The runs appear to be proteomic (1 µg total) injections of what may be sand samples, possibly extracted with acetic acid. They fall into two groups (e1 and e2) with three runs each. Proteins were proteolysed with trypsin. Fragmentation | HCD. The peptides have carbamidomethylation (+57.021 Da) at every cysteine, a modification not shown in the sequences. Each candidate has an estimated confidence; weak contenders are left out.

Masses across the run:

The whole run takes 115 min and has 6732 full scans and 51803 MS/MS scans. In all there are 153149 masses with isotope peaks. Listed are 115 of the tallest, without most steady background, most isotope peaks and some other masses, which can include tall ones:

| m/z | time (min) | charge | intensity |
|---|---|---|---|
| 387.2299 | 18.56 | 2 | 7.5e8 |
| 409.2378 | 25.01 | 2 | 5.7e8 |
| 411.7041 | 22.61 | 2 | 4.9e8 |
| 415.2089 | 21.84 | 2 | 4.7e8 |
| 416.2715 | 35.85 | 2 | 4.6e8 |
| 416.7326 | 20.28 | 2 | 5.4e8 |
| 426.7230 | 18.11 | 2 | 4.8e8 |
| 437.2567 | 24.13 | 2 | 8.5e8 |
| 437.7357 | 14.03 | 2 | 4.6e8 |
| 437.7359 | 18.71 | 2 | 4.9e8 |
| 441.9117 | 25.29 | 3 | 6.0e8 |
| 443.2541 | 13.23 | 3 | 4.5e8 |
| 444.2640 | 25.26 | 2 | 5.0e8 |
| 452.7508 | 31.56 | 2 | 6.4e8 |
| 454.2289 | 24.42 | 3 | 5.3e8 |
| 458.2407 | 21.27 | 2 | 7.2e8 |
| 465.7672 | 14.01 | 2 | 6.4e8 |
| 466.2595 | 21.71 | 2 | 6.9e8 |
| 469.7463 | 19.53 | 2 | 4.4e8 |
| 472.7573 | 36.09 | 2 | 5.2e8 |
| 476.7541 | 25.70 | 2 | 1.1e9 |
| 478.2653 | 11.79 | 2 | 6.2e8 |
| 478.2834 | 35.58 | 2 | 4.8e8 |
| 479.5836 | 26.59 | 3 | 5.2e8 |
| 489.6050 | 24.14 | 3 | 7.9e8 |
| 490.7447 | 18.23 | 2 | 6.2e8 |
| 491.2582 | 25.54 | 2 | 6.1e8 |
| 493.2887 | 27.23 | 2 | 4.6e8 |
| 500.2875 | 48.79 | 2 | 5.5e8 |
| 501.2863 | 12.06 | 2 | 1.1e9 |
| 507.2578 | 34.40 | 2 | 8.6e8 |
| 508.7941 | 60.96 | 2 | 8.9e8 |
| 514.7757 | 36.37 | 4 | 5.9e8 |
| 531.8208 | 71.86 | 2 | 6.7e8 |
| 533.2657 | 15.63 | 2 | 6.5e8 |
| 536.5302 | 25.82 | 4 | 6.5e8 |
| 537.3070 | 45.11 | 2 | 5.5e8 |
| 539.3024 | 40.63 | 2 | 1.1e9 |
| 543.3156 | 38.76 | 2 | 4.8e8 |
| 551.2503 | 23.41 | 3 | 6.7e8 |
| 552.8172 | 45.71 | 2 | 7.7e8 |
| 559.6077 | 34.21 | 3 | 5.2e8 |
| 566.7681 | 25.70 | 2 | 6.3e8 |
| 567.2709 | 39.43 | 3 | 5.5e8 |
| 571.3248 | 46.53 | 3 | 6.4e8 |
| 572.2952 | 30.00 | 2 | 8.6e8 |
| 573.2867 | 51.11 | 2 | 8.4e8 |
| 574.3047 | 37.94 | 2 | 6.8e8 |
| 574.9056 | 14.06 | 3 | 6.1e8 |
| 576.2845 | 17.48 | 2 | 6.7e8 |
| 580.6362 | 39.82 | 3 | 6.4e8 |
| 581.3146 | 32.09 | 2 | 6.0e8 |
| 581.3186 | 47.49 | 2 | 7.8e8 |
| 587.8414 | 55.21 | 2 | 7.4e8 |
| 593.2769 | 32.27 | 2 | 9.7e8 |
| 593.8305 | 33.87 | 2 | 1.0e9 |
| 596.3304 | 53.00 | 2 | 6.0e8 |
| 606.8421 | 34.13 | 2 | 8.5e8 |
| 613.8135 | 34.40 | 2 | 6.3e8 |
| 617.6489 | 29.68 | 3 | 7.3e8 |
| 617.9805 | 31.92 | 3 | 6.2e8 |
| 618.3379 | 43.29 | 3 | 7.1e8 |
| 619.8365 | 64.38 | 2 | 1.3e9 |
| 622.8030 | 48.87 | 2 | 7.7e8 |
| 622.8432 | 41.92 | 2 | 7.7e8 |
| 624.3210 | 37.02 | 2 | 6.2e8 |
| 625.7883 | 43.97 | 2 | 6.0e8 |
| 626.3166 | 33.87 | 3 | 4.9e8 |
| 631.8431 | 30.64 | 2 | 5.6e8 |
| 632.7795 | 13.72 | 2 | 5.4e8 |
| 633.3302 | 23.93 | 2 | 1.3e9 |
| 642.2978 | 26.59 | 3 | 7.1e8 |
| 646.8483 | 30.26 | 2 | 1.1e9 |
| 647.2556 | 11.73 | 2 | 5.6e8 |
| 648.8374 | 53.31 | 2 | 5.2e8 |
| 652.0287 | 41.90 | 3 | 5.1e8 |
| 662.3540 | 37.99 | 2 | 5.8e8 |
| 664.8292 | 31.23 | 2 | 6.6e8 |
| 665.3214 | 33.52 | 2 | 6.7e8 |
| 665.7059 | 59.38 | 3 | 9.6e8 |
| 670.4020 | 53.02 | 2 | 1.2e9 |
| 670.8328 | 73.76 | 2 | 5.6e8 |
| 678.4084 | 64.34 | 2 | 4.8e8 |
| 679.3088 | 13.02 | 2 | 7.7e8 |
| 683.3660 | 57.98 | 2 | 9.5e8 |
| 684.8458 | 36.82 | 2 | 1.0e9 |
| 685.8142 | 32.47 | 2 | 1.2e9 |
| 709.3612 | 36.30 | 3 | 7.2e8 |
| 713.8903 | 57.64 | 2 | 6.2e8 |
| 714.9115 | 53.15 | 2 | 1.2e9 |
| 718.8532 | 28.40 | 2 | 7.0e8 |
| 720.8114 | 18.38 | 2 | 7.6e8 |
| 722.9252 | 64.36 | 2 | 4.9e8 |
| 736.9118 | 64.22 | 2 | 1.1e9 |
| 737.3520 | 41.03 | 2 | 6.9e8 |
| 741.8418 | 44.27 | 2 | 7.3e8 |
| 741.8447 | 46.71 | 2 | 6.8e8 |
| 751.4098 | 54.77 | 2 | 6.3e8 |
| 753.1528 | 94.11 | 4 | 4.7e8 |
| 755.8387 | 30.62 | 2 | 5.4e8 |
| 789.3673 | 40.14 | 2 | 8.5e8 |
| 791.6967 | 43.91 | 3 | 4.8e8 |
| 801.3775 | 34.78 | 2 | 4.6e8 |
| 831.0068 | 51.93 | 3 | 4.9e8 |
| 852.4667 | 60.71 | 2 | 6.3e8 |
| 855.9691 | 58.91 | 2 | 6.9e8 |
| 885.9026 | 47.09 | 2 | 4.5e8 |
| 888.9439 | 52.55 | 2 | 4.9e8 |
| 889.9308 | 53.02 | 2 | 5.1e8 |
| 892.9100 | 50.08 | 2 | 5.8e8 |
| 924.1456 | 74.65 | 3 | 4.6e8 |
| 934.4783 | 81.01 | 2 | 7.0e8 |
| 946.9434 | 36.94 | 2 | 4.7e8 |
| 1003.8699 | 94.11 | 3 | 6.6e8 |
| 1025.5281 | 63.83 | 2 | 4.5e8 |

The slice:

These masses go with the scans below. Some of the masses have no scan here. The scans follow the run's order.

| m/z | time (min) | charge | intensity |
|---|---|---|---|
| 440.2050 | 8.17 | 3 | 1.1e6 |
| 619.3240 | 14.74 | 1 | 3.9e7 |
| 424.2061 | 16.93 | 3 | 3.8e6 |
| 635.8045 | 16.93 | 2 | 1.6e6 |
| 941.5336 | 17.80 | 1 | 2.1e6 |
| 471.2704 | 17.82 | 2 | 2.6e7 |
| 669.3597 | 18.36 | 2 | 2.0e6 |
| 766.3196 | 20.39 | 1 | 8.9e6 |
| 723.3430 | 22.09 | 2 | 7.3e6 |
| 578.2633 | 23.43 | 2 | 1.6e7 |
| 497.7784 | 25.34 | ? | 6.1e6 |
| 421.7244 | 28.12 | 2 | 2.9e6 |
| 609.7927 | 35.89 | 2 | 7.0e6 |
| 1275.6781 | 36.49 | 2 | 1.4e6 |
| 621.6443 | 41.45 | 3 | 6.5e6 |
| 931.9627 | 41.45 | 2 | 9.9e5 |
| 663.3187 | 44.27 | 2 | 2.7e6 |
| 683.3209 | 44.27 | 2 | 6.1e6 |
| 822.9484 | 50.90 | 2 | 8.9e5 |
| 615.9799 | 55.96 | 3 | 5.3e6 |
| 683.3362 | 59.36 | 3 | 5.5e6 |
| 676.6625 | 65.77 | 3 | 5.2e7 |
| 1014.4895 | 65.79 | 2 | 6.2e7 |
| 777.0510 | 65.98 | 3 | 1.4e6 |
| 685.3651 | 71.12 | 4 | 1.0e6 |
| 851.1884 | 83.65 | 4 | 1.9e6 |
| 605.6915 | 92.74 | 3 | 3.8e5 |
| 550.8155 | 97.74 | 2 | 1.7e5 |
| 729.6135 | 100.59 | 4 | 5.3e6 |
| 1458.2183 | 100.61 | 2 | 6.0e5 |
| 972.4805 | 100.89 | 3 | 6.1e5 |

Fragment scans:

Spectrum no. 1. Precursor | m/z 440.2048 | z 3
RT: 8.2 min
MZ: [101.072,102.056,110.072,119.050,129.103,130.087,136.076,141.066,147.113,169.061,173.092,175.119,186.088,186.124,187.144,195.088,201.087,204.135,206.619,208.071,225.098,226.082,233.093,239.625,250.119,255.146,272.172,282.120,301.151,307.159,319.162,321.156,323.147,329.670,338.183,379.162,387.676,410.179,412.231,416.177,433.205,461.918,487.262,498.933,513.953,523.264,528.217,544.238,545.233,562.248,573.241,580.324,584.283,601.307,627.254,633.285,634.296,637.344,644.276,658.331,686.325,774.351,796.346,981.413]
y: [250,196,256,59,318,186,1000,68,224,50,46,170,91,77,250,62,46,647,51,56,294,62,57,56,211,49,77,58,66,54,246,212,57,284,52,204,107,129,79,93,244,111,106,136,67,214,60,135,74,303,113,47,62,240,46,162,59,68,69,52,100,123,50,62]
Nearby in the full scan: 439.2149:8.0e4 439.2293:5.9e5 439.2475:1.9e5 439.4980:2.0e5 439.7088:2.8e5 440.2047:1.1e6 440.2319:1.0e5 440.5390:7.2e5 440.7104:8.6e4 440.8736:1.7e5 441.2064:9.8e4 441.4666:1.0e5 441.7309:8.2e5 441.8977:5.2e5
Top candidate: ISHGQYAENN[Deamidated]GK (secure)
Peak annotations: 136.076 is immonium Y | 204.135 is y2 | 129.103 is y1-H2O | 562.248 is y5 | 225.098 is internal SH | 110.072 is immonium H | 101.072 is immonium Q | 319.162 is y3 | 433.205 is y4 | 147.113 is y1 | 523.264 is b5 | 102.056 is immonium E | 130.087 is y1-NH3 | 633.285 is y6 | 544.238 is y5-H2O | 410.179 is internal SHGQ | 686.325 is b6 | 416.177 is y4-NH3 | 186.088 is internal GQ | 186.124 is y2-H2O | 301.151 is y3-H2O | 195.088 is internal HG | 282.120 is internal SHG | 323.147 is internal HGQ | 338.183 is b3 | 658.331 is a6 | 796.346 is y7 | 173.092 is internal AE-CO | 201.087 is internal AE

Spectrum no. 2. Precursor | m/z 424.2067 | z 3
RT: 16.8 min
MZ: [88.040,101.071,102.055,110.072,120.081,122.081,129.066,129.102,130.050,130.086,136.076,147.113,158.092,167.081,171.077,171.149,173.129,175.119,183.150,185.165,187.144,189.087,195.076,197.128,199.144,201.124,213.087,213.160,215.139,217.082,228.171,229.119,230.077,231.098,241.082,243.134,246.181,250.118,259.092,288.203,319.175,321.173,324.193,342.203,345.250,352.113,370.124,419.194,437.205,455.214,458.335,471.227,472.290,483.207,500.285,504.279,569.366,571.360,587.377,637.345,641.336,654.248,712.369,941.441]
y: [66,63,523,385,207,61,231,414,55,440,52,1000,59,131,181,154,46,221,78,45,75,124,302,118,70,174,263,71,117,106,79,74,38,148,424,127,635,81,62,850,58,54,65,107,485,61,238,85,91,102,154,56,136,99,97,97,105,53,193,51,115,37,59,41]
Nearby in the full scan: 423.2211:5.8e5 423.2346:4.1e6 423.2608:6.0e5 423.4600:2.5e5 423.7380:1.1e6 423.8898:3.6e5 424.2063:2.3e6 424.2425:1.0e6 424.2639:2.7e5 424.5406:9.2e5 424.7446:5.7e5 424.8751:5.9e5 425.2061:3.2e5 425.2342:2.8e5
Top candidate: TDLDNAHTDIR (secure)
Peak annotations: 288.203 is y2 | 110.072 is immonium H | 175.119 is y1 | 189.087 is a2 | 641.336 is y5 | 217.082 is b2 | 483.207 is b9-H2O(2+) | 504.279 is y4 | 88.040 is immonium D | 712.369 is y6 | 158.092 is y1-NH3 | 471.227 is y8(2+) | 321.173 is y5(2+) | 941.441 is y8

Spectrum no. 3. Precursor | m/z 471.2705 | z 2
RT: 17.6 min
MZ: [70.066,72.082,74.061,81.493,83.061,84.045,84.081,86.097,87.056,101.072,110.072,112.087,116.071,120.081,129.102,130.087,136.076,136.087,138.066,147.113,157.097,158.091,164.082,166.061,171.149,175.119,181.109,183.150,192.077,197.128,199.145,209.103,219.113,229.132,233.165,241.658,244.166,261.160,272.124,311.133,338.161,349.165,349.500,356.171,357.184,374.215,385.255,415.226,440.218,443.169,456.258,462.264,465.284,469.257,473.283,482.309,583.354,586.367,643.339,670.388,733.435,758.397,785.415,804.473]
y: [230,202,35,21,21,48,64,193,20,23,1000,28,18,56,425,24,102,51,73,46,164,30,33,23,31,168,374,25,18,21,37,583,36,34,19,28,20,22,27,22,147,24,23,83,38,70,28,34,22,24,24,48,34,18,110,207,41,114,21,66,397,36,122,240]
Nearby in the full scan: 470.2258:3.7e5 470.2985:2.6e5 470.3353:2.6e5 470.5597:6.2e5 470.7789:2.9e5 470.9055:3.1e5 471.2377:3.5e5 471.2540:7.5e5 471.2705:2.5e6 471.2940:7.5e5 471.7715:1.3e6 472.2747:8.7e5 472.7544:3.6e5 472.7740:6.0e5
Top candidate: HAFIVGAAR (secure)
Peak annotations: 110.072 is immonium H | 209.103 is b2 | 129.102 is internal VG-CO | 733.435 is y7 | 181.109 is a2 | 804.473 is y8 | 72.082 is immonium V | 86.097 is immonium L/I | 175.119 is y1 | 157.097 is internal VG | 338.161 is b3-H2O | 586.367 is y6 | 473.283 is y5 | 356.171 is b3 | 374.215 is y4 | 120.081 is immonium F | 462.264 is precursor-H2O(2+) | 219.113 is internal AF | 229.132 is y2-NH3 | 158.091 is y1-NH3 | 112.087 is immonium R-NH3 | 456.258 is y5-NH3 | 261.160 is internal FI | 233.165 is internal FI-CO | 469.257 is b4

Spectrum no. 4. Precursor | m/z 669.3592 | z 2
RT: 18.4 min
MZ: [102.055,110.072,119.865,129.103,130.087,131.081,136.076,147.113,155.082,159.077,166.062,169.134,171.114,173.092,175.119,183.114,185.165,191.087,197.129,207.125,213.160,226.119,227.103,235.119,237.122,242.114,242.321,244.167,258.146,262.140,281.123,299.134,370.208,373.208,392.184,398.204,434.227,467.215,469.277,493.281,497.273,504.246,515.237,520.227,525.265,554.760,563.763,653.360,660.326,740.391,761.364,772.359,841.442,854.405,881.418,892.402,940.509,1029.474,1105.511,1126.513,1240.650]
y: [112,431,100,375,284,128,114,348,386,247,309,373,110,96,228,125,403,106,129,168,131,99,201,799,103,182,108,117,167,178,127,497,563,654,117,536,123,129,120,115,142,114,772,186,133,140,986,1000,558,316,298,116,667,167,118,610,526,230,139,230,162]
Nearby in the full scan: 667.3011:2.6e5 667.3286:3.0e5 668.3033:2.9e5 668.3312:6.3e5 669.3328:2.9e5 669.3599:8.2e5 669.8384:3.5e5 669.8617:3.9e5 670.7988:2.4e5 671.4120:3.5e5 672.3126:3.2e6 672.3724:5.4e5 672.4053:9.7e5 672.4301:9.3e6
Top candidate: PGSGVVTSPPTGGPK (secure)
Peak annotations: 653.360 is y7 | 841.442 is y9 | 370.208 is a5 | 398.204 is b5 | 940.509 is y10 | 299.134 is b4 | 155.082 is b2 | 129.103 is y1-H2O | 147.113 is y1 | 740.391 is y8 | 130.087 is y1-NH3 | 242.114 is b3 | 1240.650 is y14 | 497.273 is b6 | 281.123 is b4-H2O | 469.277 is a6 | 244.167 is y2

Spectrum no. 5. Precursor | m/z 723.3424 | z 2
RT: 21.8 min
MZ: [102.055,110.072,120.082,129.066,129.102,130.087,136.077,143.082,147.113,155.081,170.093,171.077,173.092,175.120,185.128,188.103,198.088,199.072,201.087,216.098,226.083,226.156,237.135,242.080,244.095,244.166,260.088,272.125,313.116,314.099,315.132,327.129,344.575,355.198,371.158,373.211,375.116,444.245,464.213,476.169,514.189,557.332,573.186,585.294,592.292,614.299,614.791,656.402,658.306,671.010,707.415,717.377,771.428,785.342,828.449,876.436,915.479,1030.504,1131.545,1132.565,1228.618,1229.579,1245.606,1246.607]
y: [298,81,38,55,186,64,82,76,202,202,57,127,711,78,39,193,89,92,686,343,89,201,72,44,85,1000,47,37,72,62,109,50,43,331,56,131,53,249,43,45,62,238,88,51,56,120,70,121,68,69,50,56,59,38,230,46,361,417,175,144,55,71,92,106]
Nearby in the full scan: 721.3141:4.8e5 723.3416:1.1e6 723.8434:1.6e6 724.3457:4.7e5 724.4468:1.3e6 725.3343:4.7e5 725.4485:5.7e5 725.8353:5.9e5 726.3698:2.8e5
Top candidate: AENTDSGDVLAEPK (secure)
Peak annotations: 244.166 is y2 | 173.092 is a2 | 201.087 is b2 | 1030.504 is y10 | 915.479 is y9 | 216.098 is internal NT | 355.198 is y3-H2O | 102.055 is immonium E | 444.245 is y4 | 557.332 is y5 | 828.449 is y8 | 147.113 is y1 | 226.156 is y2-H2O | 188.103 is internal NT-CO | 129.102 is y1-H2O | 1131.545 is y11 | 373.211 is y3 | 656.402 is y6 | 614.299 is y12-H2O(2+) | 315.132 is b3 | 1246.607 is y12+i | 1245.606 is y12 | 226.083 is internal EN-H2O | 198.088 is internal NT-H2O | 244.095 is internal EN | 614.791 is y12-NH3(2+) | 130.087 is y1-NH3 | 771.428 is y7 | 375.116 is internal DSGD | 260.088 is internal DSG | 242.080 is internal DSG-H2O | 185.128 is internal LA | 272.125 is internal GDV

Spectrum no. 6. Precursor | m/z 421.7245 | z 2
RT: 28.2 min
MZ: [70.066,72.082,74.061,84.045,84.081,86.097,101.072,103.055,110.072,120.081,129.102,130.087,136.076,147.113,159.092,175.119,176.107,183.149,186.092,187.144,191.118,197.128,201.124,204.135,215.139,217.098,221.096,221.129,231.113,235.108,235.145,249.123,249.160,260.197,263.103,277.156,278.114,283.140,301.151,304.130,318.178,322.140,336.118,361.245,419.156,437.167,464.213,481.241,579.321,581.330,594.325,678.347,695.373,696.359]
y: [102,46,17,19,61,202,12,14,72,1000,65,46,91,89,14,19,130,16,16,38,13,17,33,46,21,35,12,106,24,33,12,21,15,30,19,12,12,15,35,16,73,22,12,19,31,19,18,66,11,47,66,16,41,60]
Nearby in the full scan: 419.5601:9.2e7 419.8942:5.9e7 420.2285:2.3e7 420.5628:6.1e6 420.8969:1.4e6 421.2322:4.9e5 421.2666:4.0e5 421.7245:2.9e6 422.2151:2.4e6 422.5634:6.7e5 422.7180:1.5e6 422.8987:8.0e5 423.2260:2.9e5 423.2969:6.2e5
Top candidate: FTLYNGK (secure)
Peak annotations: 120.081 is immonium F | 86.097 is immonium L/I | 221.129 is a2 | 136.076 is immonium Y | 147.113 is y1 | 318.178 is y3 | 481.241 is y4 | 594.325 is y5 | 129.102 is y1-H2O | 84.081 is immonium K-NH3 | 204.135 is y2 | 130.087 is y1-NH3 | 695.373 is y6 | 187.144 is internal TL-CO | 301.151 is y3-NH3 | 231.113 is b2-H2O | 215.139 is internal TL | 249.123 is b2 | 464.213 is y4-NH3 | 74.061 is immonium T | 197.128 is internal TL-H2O | 678.347 is y6-NH3 | 249.160 is internal LY-CO | 277.156 is internal LY | 278.114 is internal YN

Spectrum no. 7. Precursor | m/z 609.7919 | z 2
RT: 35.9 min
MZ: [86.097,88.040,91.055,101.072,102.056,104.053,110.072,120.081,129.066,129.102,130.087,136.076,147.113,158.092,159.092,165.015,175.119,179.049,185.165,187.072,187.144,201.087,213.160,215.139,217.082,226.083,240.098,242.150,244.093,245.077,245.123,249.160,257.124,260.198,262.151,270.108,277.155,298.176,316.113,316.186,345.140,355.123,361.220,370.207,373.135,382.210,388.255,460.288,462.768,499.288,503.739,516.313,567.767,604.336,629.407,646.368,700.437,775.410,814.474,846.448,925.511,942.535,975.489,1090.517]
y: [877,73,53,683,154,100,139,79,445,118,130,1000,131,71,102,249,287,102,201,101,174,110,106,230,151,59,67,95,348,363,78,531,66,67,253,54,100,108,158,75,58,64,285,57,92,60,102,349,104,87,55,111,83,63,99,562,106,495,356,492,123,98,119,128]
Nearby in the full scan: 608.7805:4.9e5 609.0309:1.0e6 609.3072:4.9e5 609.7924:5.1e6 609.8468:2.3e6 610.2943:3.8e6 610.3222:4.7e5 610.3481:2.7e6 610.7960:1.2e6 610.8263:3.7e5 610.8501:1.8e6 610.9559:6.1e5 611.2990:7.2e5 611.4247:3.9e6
Top candidate: GADEAEWVVSR (secure)
Peak annotations: 101.072 is a2 | 646.368 is y5 | 775.410 is y6 | 846.448 is y7 | 129.066 is b2 | 460.288 is y4 | 244.093 is b3 | 175.119 is y1 | 361.220 is y3 | 262.151 is y2 | 316.113 is internal ADE | 102.056 is immonium E | 1090.517 is y9 | 975.489 is y8 | 159.092 is immonium W | 373.135 is b4 | 245.123 is y2-NH3 | 88.040 is immonium D | 158.092 is y1-NH3 | 355.123 is b4-H2O | 226.083 is b3-H2O | 345.140 is a4
Likely co-fragmented peptide: YLQNAIQQLK, charge 2, m/z 609.85; its peaks: 147.113 is y1 | 260.198 is y2 | 277.155 is b2 | 388.255 is y3 | 516.313 is y4 | 700.437 is y6 | 814.474 is y7 | 942.535 is y8

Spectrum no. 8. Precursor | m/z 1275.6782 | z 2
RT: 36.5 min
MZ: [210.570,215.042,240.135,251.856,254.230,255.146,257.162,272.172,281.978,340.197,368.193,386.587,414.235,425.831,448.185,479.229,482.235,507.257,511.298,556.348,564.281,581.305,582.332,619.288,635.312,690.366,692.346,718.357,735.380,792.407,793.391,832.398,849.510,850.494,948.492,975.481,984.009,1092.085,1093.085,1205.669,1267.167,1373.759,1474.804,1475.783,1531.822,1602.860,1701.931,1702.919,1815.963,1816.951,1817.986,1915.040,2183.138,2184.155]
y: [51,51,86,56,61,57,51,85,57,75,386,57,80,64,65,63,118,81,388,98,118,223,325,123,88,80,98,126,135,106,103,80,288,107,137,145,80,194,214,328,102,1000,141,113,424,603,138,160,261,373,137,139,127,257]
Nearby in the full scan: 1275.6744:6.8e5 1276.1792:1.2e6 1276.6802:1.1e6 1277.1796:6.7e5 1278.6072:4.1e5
Top candidate: PAAQPGNVNVAGTPAPTGTPAVAPAAPR (secure)
Peak annotations: 1373.759 is y15 | 1602.860 is y18 | 1531.822 is y17 | 511.298 is y5 | 368.193 is b4 | 1816.951 is y20+i | 1205.669 is y13 | 582.332 is y6 | 1815.963 is y20 | 2184.155 is y24+i | 581.305 is internal PGNVNV | 1092.085 is y24(2+) | 1474.804 is y16 | 1915.040 is y21 | 1701.931 is y19 | 948.492 is b10 | 735.380 is b8 | 2183.138 is y24 | 718.357 is b8-NH3 | 619.288 is b7-NH3 | 482.235 is internal PGNVN | 1267.167 is precursor-NH3(2+) | 240.135 is b3 | 272.172 is y2 | 832.398 is b9-NH3 | 340.197 is a4 | 255.146 is y2-NH3

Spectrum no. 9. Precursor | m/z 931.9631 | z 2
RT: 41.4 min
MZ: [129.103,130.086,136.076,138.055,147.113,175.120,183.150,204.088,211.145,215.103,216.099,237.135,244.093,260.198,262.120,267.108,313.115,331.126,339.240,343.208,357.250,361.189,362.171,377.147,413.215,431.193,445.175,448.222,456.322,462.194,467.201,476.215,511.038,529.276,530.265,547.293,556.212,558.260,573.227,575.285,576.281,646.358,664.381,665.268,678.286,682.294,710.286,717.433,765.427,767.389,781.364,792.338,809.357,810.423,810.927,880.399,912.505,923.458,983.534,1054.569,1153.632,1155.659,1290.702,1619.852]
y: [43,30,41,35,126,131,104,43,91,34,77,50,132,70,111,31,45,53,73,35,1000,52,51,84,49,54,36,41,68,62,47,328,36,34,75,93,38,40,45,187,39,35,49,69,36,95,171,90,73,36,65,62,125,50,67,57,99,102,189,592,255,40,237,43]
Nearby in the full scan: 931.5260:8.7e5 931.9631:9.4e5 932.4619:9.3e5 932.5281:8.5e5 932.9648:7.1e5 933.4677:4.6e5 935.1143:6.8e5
Top candidate: NESNQHVAAFTYNVLR (secure)
Peak annotations: 1054.569 is y9 | 476.215 is b9(2+) | 1153.632 is y10 | 1290.702 is y11 | 983.534 is y8 | 710.286 is b6 | 244.093 is b2 | 175.120 is y1 | 809.357 is b7 | 923.458 is precursor-NH3(2+) | 912.505 is y7 | 682.294 is a6 | 216.099 is a2 | 765.427 is y6 | 810.927 is y14(2+)+i | 781.364 is a7 | 792.338 is b7-NH3 | 880.399 is b8 | 331.126 is b3 | 810.423 is y14(2+) | 237.135 is internal HV | 664.381 is y5 | 467.201 is internal SNQH | 313.115 is b3-H2O | 573.227 is b5 | 1619.852 is y14 | 136.076 is immonium Y | 445.175 is b4

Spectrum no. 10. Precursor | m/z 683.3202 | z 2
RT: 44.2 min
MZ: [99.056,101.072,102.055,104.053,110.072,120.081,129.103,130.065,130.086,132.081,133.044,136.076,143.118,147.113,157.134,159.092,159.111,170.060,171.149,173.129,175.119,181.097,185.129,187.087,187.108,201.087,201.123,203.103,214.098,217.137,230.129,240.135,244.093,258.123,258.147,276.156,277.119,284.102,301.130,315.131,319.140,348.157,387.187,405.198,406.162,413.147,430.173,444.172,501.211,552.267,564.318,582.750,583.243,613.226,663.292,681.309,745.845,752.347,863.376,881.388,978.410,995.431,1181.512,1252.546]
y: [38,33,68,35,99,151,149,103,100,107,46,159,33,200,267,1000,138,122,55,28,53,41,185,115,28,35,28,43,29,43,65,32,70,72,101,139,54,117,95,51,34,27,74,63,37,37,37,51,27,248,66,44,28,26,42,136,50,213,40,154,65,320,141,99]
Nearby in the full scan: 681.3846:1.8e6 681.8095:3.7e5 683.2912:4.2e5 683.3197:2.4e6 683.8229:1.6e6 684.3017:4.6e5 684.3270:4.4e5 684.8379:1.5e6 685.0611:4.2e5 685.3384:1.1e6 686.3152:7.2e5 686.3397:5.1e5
Top candidate: IAWNEAEFEEK (secure)
Peak annotations: 159.092 is immonium W | 995.431 is y8 | 157.134 is a2 | 552.267 is y4 | 752.347 is y6 | 147.113 is y1 | 185.129 is b2 | 881.388 is y7 | 120.081 is immonium F | 129.103 is y1-H2O | 1181.512 is y9 | 276.156 is y2 | 681.309 is y5 | 258.147 is y2-H2O | 130.086 is y1-NH3 | 1252.546 is y10 | 301.130 is internal WN | 387.187 is y3-H2O | 258.123 is internal AW | 244.093 is internal NE | 102.055 is immonium E | 230.129 is internal AW-CO | 978.410 is y8-NH3 | 405.198 is y3 | 277.119 is internal EF | 444.172 is internal NEAE | 315.131 is internal NEA | 582.750 is y9-NH3(2+) | 863.376 is y7-H2O | 430.173 is internal WNE | 406.162 is internal EFE | 201.087 is internal EA | 348.157 is internal AEF | 501.211 is internal AWNE

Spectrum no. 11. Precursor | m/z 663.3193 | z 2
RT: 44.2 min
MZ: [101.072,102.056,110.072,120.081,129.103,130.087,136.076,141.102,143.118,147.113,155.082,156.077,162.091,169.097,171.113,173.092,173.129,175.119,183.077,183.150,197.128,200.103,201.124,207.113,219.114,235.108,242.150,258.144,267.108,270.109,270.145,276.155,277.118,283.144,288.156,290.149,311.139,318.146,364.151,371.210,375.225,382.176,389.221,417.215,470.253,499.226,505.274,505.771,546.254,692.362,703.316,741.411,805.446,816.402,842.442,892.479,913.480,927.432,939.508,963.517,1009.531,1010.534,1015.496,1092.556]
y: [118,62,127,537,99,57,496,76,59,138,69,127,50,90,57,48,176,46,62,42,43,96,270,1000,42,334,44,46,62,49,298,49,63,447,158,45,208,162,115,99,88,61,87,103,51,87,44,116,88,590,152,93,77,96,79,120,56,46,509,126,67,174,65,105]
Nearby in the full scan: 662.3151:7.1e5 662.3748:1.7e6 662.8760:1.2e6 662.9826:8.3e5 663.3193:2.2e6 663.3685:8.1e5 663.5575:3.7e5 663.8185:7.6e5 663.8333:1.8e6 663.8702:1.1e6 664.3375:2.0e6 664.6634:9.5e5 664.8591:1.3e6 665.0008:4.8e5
Top candidate: YFAQIGFSQQH (probable)
Peak annotations: 120.081 is immonium F | 136.076 is immonium Y | 283.144 is a2 | 311.139 is b2 | 703.316 is y6 | 110.072 is immonium H | 156.077 is y1 | 101.072 is immonium Q | 816.402 is y7 | 499.226 is y4 | 1015.496 is y9 | 267.108 is y2-NH3 | 382.176 is b3 | 927.432 is y8-NH3

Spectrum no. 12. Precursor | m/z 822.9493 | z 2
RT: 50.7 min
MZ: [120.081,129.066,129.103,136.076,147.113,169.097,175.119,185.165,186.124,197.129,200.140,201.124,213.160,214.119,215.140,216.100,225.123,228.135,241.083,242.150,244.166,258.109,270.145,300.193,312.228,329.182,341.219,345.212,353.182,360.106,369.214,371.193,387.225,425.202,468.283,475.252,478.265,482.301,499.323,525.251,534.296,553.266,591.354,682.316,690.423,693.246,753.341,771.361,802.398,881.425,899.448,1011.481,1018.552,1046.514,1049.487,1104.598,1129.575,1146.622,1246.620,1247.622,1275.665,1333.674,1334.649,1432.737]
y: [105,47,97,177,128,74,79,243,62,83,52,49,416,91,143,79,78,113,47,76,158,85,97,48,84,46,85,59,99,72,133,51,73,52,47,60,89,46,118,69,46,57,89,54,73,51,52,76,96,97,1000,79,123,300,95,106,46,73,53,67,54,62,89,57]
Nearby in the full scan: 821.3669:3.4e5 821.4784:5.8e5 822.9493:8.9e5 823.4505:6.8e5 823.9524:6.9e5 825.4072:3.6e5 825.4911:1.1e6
Top candidate: VIVSSLFPPTEQEAK (secure)
Peak annotations: 899.448 is y8 | 213.160 is b2 | 1046.514 is y9 | 185.165 is a2 | 147.113 is y1 | 120.081 is immonium F | 129.103 is y1-H2O | 802.398 is y7 | 258.109 is internal EQ | 312.228 is b3 | 387.225 is internal IVSS | 1247.622 is y11+i | 1333.674 is y12 | 475.252 is y4 | 553.266 is internal PPTEQ | 1432.737 is y13 | 1246.620 is y11 | 425.202 is internal PPTE | 200.140 is y2-H2O | 201.124 is y2-NH3 | 300.193 is internal IVS | 468.283 is b5-H2O | 329.182 is y3-H2O

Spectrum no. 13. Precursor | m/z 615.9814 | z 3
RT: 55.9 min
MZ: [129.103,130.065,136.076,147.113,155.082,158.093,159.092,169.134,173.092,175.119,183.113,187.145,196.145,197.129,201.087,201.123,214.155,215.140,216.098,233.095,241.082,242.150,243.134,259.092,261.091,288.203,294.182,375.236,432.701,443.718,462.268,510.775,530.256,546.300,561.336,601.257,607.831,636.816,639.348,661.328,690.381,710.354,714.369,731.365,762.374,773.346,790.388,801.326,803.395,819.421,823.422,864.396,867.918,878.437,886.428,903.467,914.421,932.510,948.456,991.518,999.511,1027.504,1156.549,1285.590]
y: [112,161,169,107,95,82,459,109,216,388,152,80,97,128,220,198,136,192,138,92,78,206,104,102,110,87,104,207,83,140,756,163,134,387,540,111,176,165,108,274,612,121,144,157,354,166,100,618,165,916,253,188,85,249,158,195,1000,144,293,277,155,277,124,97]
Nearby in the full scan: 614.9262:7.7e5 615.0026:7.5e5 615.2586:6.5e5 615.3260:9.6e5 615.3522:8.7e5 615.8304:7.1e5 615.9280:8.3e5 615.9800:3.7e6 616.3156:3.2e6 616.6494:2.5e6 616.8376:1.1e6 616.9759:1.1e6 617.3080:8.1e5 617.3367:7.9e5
Top candidate: AEAERDELIEEVSSLR (secure)
Peak annotations: 914.421 is b8 | 819.421 is y7 | 462.268 is y4 | 690.381 is y6 | 561.336 is y5 | 175.119 is y1 | 1027.504 is b9 | 823.422 is y14(2+) | 201.087 is b2 | 173.092 is a2 | 375.236 is y3 | 201.123 is internal SL | 215.140 is internal EL-CO | 636.816 is y11-NH3(2+) | 886.428 is a8 | 999.511 is a9 | 183.113 is internal SL-H2O | 932.510 is y8 | 1156.549 is b10 | 243.134 is internal EL | 259.092 is internal EE | 1285.590 is b11 | 288.203 is y2 | 158.093 is y1-NH3 | 241.082 is internal EE-H2O
Likely co-fragmented peptide: LQSQVTLQWTDGNTVR, charge 3, m/z 615.99; its peaks: 242.150 is b2 | 546.300 is y5 | 661.328 is y6 | 762.374 is y7 | 948.456 is y8

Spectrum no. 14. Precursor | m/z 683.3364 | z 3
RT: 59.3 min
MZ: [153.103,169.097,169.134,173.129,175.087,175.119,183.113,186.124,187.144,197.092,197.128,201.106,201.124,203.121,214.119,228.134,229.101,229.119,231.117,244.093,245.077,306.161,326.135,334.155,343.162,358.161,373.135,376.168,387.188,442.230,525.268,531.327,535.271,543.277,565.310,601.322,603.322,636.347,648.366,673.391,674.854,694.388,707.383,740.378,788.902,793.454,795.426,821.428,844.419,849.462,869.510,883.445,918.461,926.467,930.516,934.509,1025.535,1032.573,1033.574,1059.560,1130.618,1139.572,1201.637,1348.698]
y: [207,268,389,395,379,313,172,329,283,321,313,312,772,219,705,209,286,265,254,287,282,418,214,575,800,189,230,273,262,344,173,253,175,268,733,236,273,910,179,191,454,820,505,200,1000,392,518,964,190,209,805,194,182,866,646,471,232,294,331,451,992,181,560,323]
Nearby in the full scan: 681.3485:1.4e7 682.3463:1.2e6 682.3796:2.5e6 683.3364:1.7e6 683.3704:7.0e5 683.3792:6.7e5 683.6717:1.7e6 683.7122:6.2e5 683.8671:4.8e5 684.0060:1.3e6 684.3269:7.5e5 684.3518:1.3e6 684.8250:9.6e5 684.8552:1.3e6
Top candidate: VNEEPMFAAEHVYSIVGR (secure)
Peak annotations: 788.902 is y14(2+) | 694.388 is y6 | 343.162 is b3 | 214.119 is b2 | 930.516 is y8 | 1201.637 is y11 | 674.854 is y12(2+) | 1059.560 is y9 | 793.454 is y7 | 186.124 is a2 | 1348.698 is y12 | 197.092 is b2-NH3 | 175.119 is y1 | 376.168 is internal PMF | 531.327 is y5 | 601.322 is y11(2+) | 373.135 is internal NEE | 326.135 is b3-NH3 | 740.378 is y13(2+) | 844.419 is y15-H2O(2+)

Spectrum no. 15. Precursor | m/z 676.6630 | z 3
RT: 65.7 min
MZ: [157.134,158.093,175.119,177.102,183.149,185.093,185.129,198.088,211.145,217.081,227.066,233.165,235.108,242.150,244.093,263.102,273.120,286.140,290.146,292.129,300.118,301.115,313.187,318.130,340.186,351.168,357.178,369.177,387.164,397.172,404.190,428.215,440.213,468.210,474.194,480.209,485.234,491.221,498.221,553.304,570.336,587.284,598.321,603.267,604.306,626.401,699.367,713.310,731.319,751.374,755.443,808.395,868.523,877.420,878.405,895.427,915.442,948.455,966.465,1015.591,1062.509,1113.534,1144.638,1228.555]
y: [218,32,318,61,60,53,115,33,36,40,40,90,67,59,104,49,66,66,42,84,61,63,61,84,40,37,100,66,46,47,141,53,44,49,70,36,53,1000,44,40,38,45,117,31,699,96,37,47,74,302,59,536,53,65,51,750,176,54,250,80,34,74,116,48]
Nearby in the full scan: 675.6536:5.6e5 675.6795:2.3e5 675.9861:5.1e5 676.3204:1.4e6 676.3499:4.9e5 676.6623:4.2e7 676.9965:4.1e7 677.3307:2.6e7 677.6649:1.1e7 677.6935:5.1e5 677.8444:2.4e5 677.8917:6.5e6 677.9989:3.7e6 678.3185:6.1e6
Top candidate: ALQDGLTTDFASGFISNDR (secure)
Peak annotations: 491.221 is y4 | 895.427 is y8 | 604.306 is y5 | 808.395 is y7 | 175.119 is y1 | 751.374 is y6 | 966.465 is y9 | 157.134 is a2 | 915.442 is b9 | 404.190 is y3 | 598.321 is b6 | 185.129 is b2 | 244.093 is internal QD | 357.178 is internal LQD | 318.130 is internal TTD | 292.129 is internal SGF | 1113.534 is y10 | 474.194 is y4-NH3 | 235.108 is internal DF-CO | 286.140 is internal DGL | 273.120 is y2-NH3 | 877.420 is y8-H2O | 301.115 is internal QDG | 300.118 is internal TTD-H2O | 313.187 is b3 | 242.150 is internal LQ | 948.455 is y9-H2O | 485.234 is b5 | 428.215 is b4 | 878.405 is y8-NH3 | 263.102 is internal DF | 468.210 is b5-NH3 | 1228.555 is y11 | 387.164 is y3-NH3 | 587.284 is y5-NH3 | 290.146 is y2 | 217.081 is internal TD | 699.367 is b7 | 1062.509 is b10 | 158.093 is y1-NH3

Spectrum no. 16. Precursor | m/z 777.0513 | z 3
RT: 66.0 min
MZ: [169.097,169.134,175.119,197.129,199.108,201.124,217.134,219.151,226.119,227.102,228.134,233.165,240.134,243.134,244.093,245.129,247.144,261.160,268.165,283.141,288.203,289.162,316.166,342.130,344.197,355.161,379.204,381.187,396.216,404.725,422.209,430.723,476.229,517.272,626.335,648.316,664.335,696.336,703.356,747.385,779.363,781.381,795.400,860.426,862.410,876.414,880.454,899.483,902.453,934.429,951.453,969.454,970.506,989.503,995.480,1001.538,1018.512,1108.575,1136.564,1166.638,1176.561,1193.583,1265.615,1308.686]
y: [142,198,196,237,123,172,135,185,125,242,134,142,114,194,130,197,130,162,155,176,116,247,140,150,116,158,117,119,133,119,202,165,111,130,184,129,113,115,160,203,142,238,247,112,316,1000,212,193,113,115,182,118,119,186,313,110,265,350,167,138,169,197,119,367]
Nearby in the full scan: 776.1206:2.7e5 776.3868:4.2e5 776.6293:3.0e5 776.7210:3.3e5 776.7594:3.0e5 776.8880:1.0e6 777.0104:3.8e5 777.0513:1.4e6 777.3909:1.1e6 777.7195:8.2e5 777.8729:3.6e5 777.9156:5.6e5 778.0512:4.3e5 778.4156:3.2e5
Top candidate: QLHLANNCLEFLPDELGSMK (secure)
Peak annotations: 876.414 is y8 | 422.209 is y4 | 1193.583 is b10 | 989.503 is y9 | 951.453 is b8 | 1176.561 is b10-NH3 | 1136.564 is y10 | 342.130 is internal PDE | 779.363 is y7 | 396.216 is b7(2+) | 1265.615 is y11 | 934.429 is b8-NH3 | 664.335 is y6 | 476.229 is b8(2+)

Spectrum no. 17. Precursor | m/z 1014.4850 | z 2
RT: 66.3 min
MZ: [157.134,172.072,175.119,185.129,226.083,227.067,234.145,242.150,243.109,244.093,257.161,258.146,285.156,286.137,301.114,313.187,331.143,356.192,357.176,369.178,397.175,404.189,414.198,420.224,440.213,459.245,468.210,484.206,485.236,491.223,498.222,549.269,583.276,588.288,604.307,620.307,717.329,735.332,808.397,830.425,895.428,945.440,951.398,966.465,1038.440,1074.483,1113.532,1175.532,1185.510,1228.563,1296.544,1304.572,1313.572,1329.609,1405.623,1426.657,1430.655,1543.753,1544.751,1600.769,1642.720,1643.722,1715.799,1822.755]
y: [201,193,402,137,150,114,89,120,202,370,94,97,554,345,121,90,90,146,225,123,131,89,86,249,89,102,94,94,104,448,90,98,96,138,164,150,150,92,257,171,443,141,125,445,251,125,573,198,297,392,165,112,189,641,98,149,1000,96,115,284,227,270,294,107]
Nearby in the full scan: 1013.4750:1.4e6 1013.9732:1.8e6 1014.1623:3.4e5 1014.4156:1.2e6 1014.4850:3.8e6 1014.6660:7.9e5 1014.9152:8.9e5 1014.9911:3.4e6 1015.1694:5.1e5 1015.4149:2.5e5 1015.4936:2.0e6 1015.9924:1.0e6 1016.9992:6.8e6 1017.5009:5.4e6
The same neutral mass as scan 15, in a different charge state. Recurring here: scan 15's y3, y4, y5, y7, y8, y9, y10 and y11.
Top candidate: ALQDGLTTDFASGFISNDR (secure)
Peak annotations: 1430.655 is y13 | 1329.609 is y12 | 1113.532 is y10 | 491.223 is y4 | 966.465 is y9 | 895.428 is y8 | 175.119 is y1 | 1228.563 is y11 | 244.093 is internal QD | 1715.799 is y16 | 1600.769 is y15 | 808.397 is y7 | 357.176 is internal LQD | 157.134 is a2 | 604.307 is y5 | 185.129 is b2 | 301.114 is internal QDG | 242.150 is internal LQ | 1544.751 is y14+i | 485.236 is b5 | 1543.753 is y14 | 468.210 is b5-NH3 | 313.187 is b3 | 404.189 is y3 | 414.198 is internal LQDG

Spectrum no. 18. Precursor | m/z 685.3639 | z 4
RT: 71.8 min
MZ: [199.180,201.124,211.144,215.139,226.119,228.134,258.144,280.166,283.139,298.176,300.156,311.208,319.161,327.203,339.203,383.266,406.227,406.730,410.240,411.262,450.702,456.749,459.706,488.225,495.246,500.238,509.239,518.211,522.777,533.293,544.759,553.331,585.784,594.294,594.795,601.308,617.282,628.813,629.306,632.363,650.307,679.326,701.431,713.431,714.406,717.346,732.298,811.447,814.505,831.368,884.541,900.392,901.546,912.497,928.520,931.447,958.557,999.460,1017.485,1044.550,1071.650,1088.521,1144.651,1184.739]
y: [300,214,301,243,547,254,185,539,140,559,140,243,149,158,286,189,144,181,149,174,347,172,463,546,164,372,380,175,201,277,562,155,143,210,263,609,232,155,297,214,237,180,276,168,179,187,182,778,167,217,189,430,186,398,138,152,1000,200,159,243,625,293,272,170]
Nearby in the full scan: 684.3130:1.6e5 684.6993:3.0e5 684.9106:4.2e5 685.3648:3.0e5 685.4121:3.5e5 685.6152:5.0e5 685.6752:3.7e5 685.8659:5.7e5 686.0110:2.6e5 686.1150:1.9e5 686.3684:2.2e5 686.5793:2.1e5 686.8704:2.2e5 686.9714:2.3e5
Top candidate: ENHHVDVSVAVSTPAGLITPIIFNAH (secure)
Peak annotations: 811.447 is y7 | 601.308 is y5 | 544.759 is b10(2+) | 226.119 is internal PAG | 488.225 is y4 | 459.706 is b8(2+) | 900.392 is b8-H2O | 912.497 is y8 | 509.239 is b9(2+) | 500.238 is b9-H2O(2+) | 450.702 is b8-H2O(2+) | 211.144 is internal PI | 629.306 is b12-NH3(2+) | 1088.521 is b10 | 339.203 is internal PAGL | 594.795 is b11(2+)+i | 215.139 is internal IT | 617.282 is b5 | 831.368 is b7 | 594.294 is b11(2+) | 999.460 is b9-H2O | 258.144 is internal SVA | 732.298 is b6 | 679.326 is b13-H2O(2+) | 714.406 is y6 | 518.211 is b4 | 456.749 is y8(2+) | 1017.485 is b9 | 628.813 is b12-H2O(2+) | 553.331 is internal PAGLIT | 406.227 is y7(2+) | 585.784 is b11-NH3(2+)

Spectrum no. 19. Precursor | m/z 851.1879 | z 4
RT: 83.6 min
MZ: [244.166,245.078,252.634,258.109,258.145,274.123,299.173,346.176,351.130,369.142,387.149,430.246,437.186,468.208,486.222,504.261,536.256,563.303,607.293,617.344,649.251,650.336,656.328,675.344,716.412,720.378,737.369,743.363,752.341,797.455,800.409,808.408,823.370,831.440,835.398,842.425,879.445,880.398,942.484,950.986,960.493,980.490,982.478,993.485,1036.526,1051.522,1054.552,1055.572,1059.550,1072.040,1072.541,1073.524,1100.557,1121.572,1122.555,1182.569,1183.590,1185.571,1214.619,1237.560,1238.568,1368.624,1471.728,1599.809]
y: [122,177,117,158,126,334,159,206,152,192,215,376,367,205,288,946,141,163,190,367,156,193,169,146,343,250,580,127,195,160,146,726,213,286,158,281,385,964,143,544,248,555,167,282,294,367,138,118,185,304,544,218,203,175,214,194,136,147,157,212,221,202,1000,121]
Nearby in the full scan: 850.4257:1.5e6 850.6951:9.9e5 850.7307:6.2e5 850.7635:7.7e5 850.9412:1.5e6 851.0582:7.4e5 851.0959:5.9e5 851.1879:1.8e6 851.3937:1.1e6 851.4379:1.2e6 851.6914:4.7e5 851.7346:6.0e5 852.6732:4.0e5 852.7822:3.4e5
Top candidate: ESTSVGLSVLGQVAGNPGFKPWEVEDVLPTMR isolated at M+2 (favoured) / ESTSVGLSVLGQ[Deamidated]VAGNPGFKPWEVEDVLPTMR isolated at M+1 (outside chance)
The extra dalton could be deamidation or an isotope peak.
Peak annotations, taking the likeliest candidate: 1471.728 is y12 | 504.261 is y4 | 950.986 is y16(2+) | 1072.541 is y19(2+)+i | 430.246 is internal PGFK | 617.344 is y5 | 716.412 is y6 | 1072.040 is y19(2+) | 1036.526 is y18(2+) | 486.222 is b5-H2O | 831.440 is y7 | 842.425 is b9-H2O | 387.149 is b4-H2O | 1059.550 is y9 | 1121.572 is y20(2+) | 656.328 is b7-H2O | 299.173 is internal LGQ | 800.409 is y13(2+) | 743.363 is b8-H2O | 258.145 is internal GLS | 1599.809 is y13 | 252.634 is y4(2+)

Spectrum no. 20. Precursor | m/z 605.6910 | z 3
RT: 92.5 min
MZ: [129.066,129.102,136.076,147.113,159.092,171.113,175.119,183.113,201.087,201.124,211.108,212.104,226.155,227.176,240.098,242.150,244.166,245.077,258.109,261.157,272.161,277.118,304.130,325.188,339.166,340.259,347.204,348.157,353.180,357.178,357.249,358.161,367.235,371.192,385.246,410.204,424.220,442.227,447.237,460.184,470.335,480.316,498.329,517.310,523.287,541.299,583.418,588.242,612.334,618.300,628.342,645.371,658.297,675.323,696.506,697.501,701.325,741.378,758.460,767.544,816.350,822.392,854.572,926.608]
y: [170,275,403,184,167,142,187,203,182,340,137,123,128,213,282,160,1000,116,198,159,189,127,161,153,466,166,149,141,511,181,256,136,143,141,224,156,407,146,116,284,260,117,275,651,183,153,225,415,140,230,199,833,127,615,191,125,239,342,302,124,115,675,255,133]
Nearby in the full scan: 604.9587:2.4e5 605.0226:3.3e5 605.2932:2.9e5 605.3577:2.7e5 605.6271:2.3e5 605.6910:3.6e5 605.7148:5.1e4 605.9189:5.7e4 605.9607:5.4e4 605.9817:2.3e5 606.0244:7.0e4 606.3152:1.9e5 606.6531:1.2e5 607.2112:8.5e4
Top candidate: no reliable match
Part of the spectrum fits: EQLAVAEFASALLIIPK, charge 3, m/z 605.02; its peaks: 147.113 is y1 | 244.166 is y2 | 258.109 is b2 | 357.249 is y3 | 371.192 is b3 | 442.227 is b4 | 470.335 is y4 | 541.299 is b5 | 583.418 is y5 | 612.334 is b6 | 696.506 is y6 | 741.378 is b7 | 767.544 is y7 | 854.572 is y8

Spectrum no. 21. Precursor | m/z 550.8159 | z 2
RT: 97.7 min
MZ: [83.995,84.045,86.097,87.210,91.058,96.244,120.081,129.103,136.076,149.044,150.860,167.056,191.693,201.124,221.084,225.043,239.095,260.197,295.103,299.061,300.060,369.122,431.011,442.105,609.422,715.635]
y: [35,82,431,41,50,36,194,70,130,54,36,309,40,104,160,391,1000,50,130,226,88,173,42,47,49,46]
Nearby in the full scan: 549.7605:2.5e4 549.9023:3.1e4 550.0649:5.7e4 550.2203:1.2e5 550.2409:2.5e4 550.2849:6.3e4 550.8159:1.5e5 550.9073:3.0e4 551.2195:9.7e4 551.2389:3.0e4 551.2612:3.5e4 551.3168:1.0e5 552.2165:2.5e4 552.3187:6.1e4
Top candidate: no reliable match

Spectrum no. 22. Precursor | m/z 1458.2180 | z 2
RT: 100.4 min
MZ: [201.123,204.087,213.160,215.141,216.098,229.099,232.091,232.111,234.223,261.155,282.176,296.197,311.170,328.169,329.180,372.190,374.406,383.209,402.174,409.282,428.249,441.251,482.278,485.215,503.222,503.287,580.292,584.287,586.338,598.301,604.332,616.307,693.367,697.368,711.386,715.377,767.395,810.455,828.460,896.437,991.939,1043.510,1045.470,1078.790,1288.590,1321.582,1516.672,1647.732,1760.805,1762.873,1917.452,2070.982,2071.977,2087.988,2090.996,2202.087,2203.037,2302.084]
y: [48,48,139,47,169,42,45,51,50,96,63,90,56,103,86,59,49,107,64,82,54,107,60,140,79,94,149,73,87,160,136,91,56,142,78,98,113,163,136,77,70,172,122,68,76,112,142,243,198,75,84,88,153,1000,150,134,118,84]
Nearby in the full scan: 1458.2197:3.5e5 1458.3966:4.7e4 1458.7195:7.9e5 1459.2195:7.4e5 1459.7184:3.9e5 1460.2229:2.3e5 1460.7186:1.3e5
Top candidate: VLSQWTLPMVLMTEQDFEYTLENK (secure)
Peak annotations: 2087.988 is y17 | 1647.732 is y13 | 1760.805 is y14 | 1043.510 is y8 | 216.098 is internal SQ | 810.455 is b7-H2O | 1516.672 is y12 | 697.368 is b6-H2O | 213.160 is b2 | 828.460 is b7 | 604.332 is y5 | 767.395 is y6 | 441.251 is internal LPMV | 328.169 is internal PMV | 715.377 is b6 | 261.155 is y2 | 503.287 is y4 | 329.180 is internal LSQ | 2302.084 is y19 | 503.222 is internal SQWT | 896.437 is y7 | 402.174 is internal SQW | 282.176 is b3-H2O | 372.190 is y3-H2O | 311.170 is internal LSQ-H2O | 428.249 is b4 | 201.123 is internal LS | 215.141 is internal TL | 229.099 is internal PM

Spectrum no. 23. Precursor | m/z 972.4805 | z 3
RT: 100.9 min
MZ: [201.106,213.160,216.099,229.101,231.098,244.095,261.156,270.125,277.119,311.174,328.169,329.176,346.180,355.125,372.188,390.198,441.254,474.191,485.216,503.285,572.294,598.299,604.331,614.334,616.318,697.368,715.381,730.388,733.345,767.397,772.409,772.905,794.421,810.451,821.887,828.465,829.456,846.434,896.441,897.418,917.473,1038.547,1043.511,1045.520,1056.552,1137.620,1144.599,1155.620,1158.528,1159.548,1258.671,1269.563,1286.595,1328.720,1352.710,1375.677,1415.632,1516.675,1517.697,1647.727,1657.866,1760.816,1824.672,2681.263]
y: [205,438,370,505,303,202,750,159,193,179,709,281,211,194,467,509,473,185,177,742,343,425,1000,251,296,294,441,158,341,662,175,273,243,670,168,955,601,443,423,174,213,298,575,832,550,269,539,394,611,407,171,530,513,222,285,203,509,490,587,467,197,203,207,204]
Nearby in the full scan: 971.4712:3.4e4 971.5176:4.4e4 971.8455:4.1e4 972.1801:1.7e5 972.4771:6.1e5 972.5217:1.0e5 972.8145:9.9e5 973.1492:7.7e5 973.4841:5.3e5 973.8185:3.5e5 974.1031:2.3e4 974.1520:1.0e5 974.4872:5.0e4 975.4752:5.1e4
Same neutral mass as scan 22, in a different charge state and at about the same time. The peaks in common include that scan's y4, y5, y6, y7, y8, y12, y13 and y14.
Top candidate: VLSQWTLPMVLMTEQDFEYTLENK (secure)
Peak annotations: 604.331 is y5 | 828.465 is b7 | 261.156 is y2 | 503.285 is y4 | 328.169 is internal PMV | 810.451 is b7-H2O | 767.397 is y6 | 1158.528 is y9 | 1043.511 is y8 | 1056.552 is b9 | 1269.563 is y10-NH3 | 1286.595 is y10 | 390.198 is y3 | 1415.632 is y11 | 229.101 is internal PM | 1516.675 is y12 | 441.254 is internal LPMV | 372.188 is y3-H2O | 1647.727 is y13 | 715.381 is b6 | 213.160 is b2 | 896.441 is y7 | 1155.620 is b10 | 216.099 is internal SQ | 572.294 is internal PMVLM | 231.098 is internal TE | 1038.547 is b9-H2O | 697.368 is b6-H2O | 1137.620 is b10-H2O | 614.334 is b5 | 346.180 is internal LMT | 201.106 is internal PM-CO | 1760.816 is y14 | 244.095 is internal QD | 277.119 is internal FE

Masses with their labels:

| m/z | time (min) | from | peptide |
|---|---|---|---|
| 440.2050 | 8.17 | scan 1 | ISHGQYAENN[Deamidated]GK |
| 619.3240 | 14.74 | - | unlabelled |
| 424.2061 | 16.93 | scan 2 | TDLDNAHTDIR |
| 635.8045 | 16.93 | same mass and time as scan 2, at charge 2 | TDLDNAHTDIR |
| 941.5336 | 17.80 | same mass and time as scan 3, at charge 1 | HAFIVGAAR |
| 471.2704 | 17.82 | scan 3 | HAFIVGAAR |
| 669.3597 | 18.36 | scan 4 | PGSGVVTSPPTGGPK |
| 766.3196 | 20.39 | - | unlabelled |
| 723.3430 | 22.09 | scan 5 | AENTDSGDVLAEPK |
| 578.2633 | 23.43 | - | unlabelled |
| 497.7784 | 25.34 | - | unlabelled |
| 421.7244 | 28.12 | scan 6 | FTLYNGK |
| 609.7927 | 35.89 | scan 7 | GADEAEWVVSR |
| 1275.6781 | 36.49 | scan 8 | PAAQPGNVNVAGTPAPTGTPAVAPAAPR |
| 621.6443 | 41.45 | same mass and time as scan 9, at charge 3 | NESNQHVAAFTYNVLR |
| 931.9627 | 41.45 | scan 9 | NESNQHVAAFTYNVLR |
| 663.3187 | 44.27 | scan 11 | YFAQIGFSQQH |
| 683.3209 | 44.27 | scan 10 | IAWNEAEFEEK |
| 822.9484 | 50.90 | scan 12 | VIVSSLFPPTEQEAK |
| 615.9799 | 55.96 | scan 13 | AEAERDELIEEVSSLR |
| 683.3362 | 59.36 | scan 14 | VNEEPMFAAEHVYSIVGR |
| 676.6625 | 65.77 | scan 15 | ALQDGLTTDFASGFISNDR |
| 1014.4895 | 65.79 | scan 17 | ALQDGLTTDFASGFISNDR |
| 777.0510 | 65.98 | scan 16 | QLHLANNCLEFLPDELGSMK |
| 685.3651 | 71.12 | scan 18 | ENHHVDVSVAVSTPAGLITPIIFNAH |
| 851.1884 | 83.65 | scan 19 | ESTSVGLSVLGQVAGNPGFKPWEVEDVLPTMR isolated at M+2 (uncertain) |
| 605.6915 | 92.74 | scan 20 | unlabelled |
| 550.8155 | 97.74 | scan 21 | unlabelled |
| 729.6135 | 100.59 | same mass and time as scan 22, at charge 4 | VLSQWTLPMVLMTEQDFEYTLENK |
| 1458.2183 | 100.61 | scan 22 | VLSQWTLPMVLMTEQDFEYTLENK |
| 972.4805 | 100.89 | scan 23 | VLSQWTLPMVLMTEQDFEYTLENK |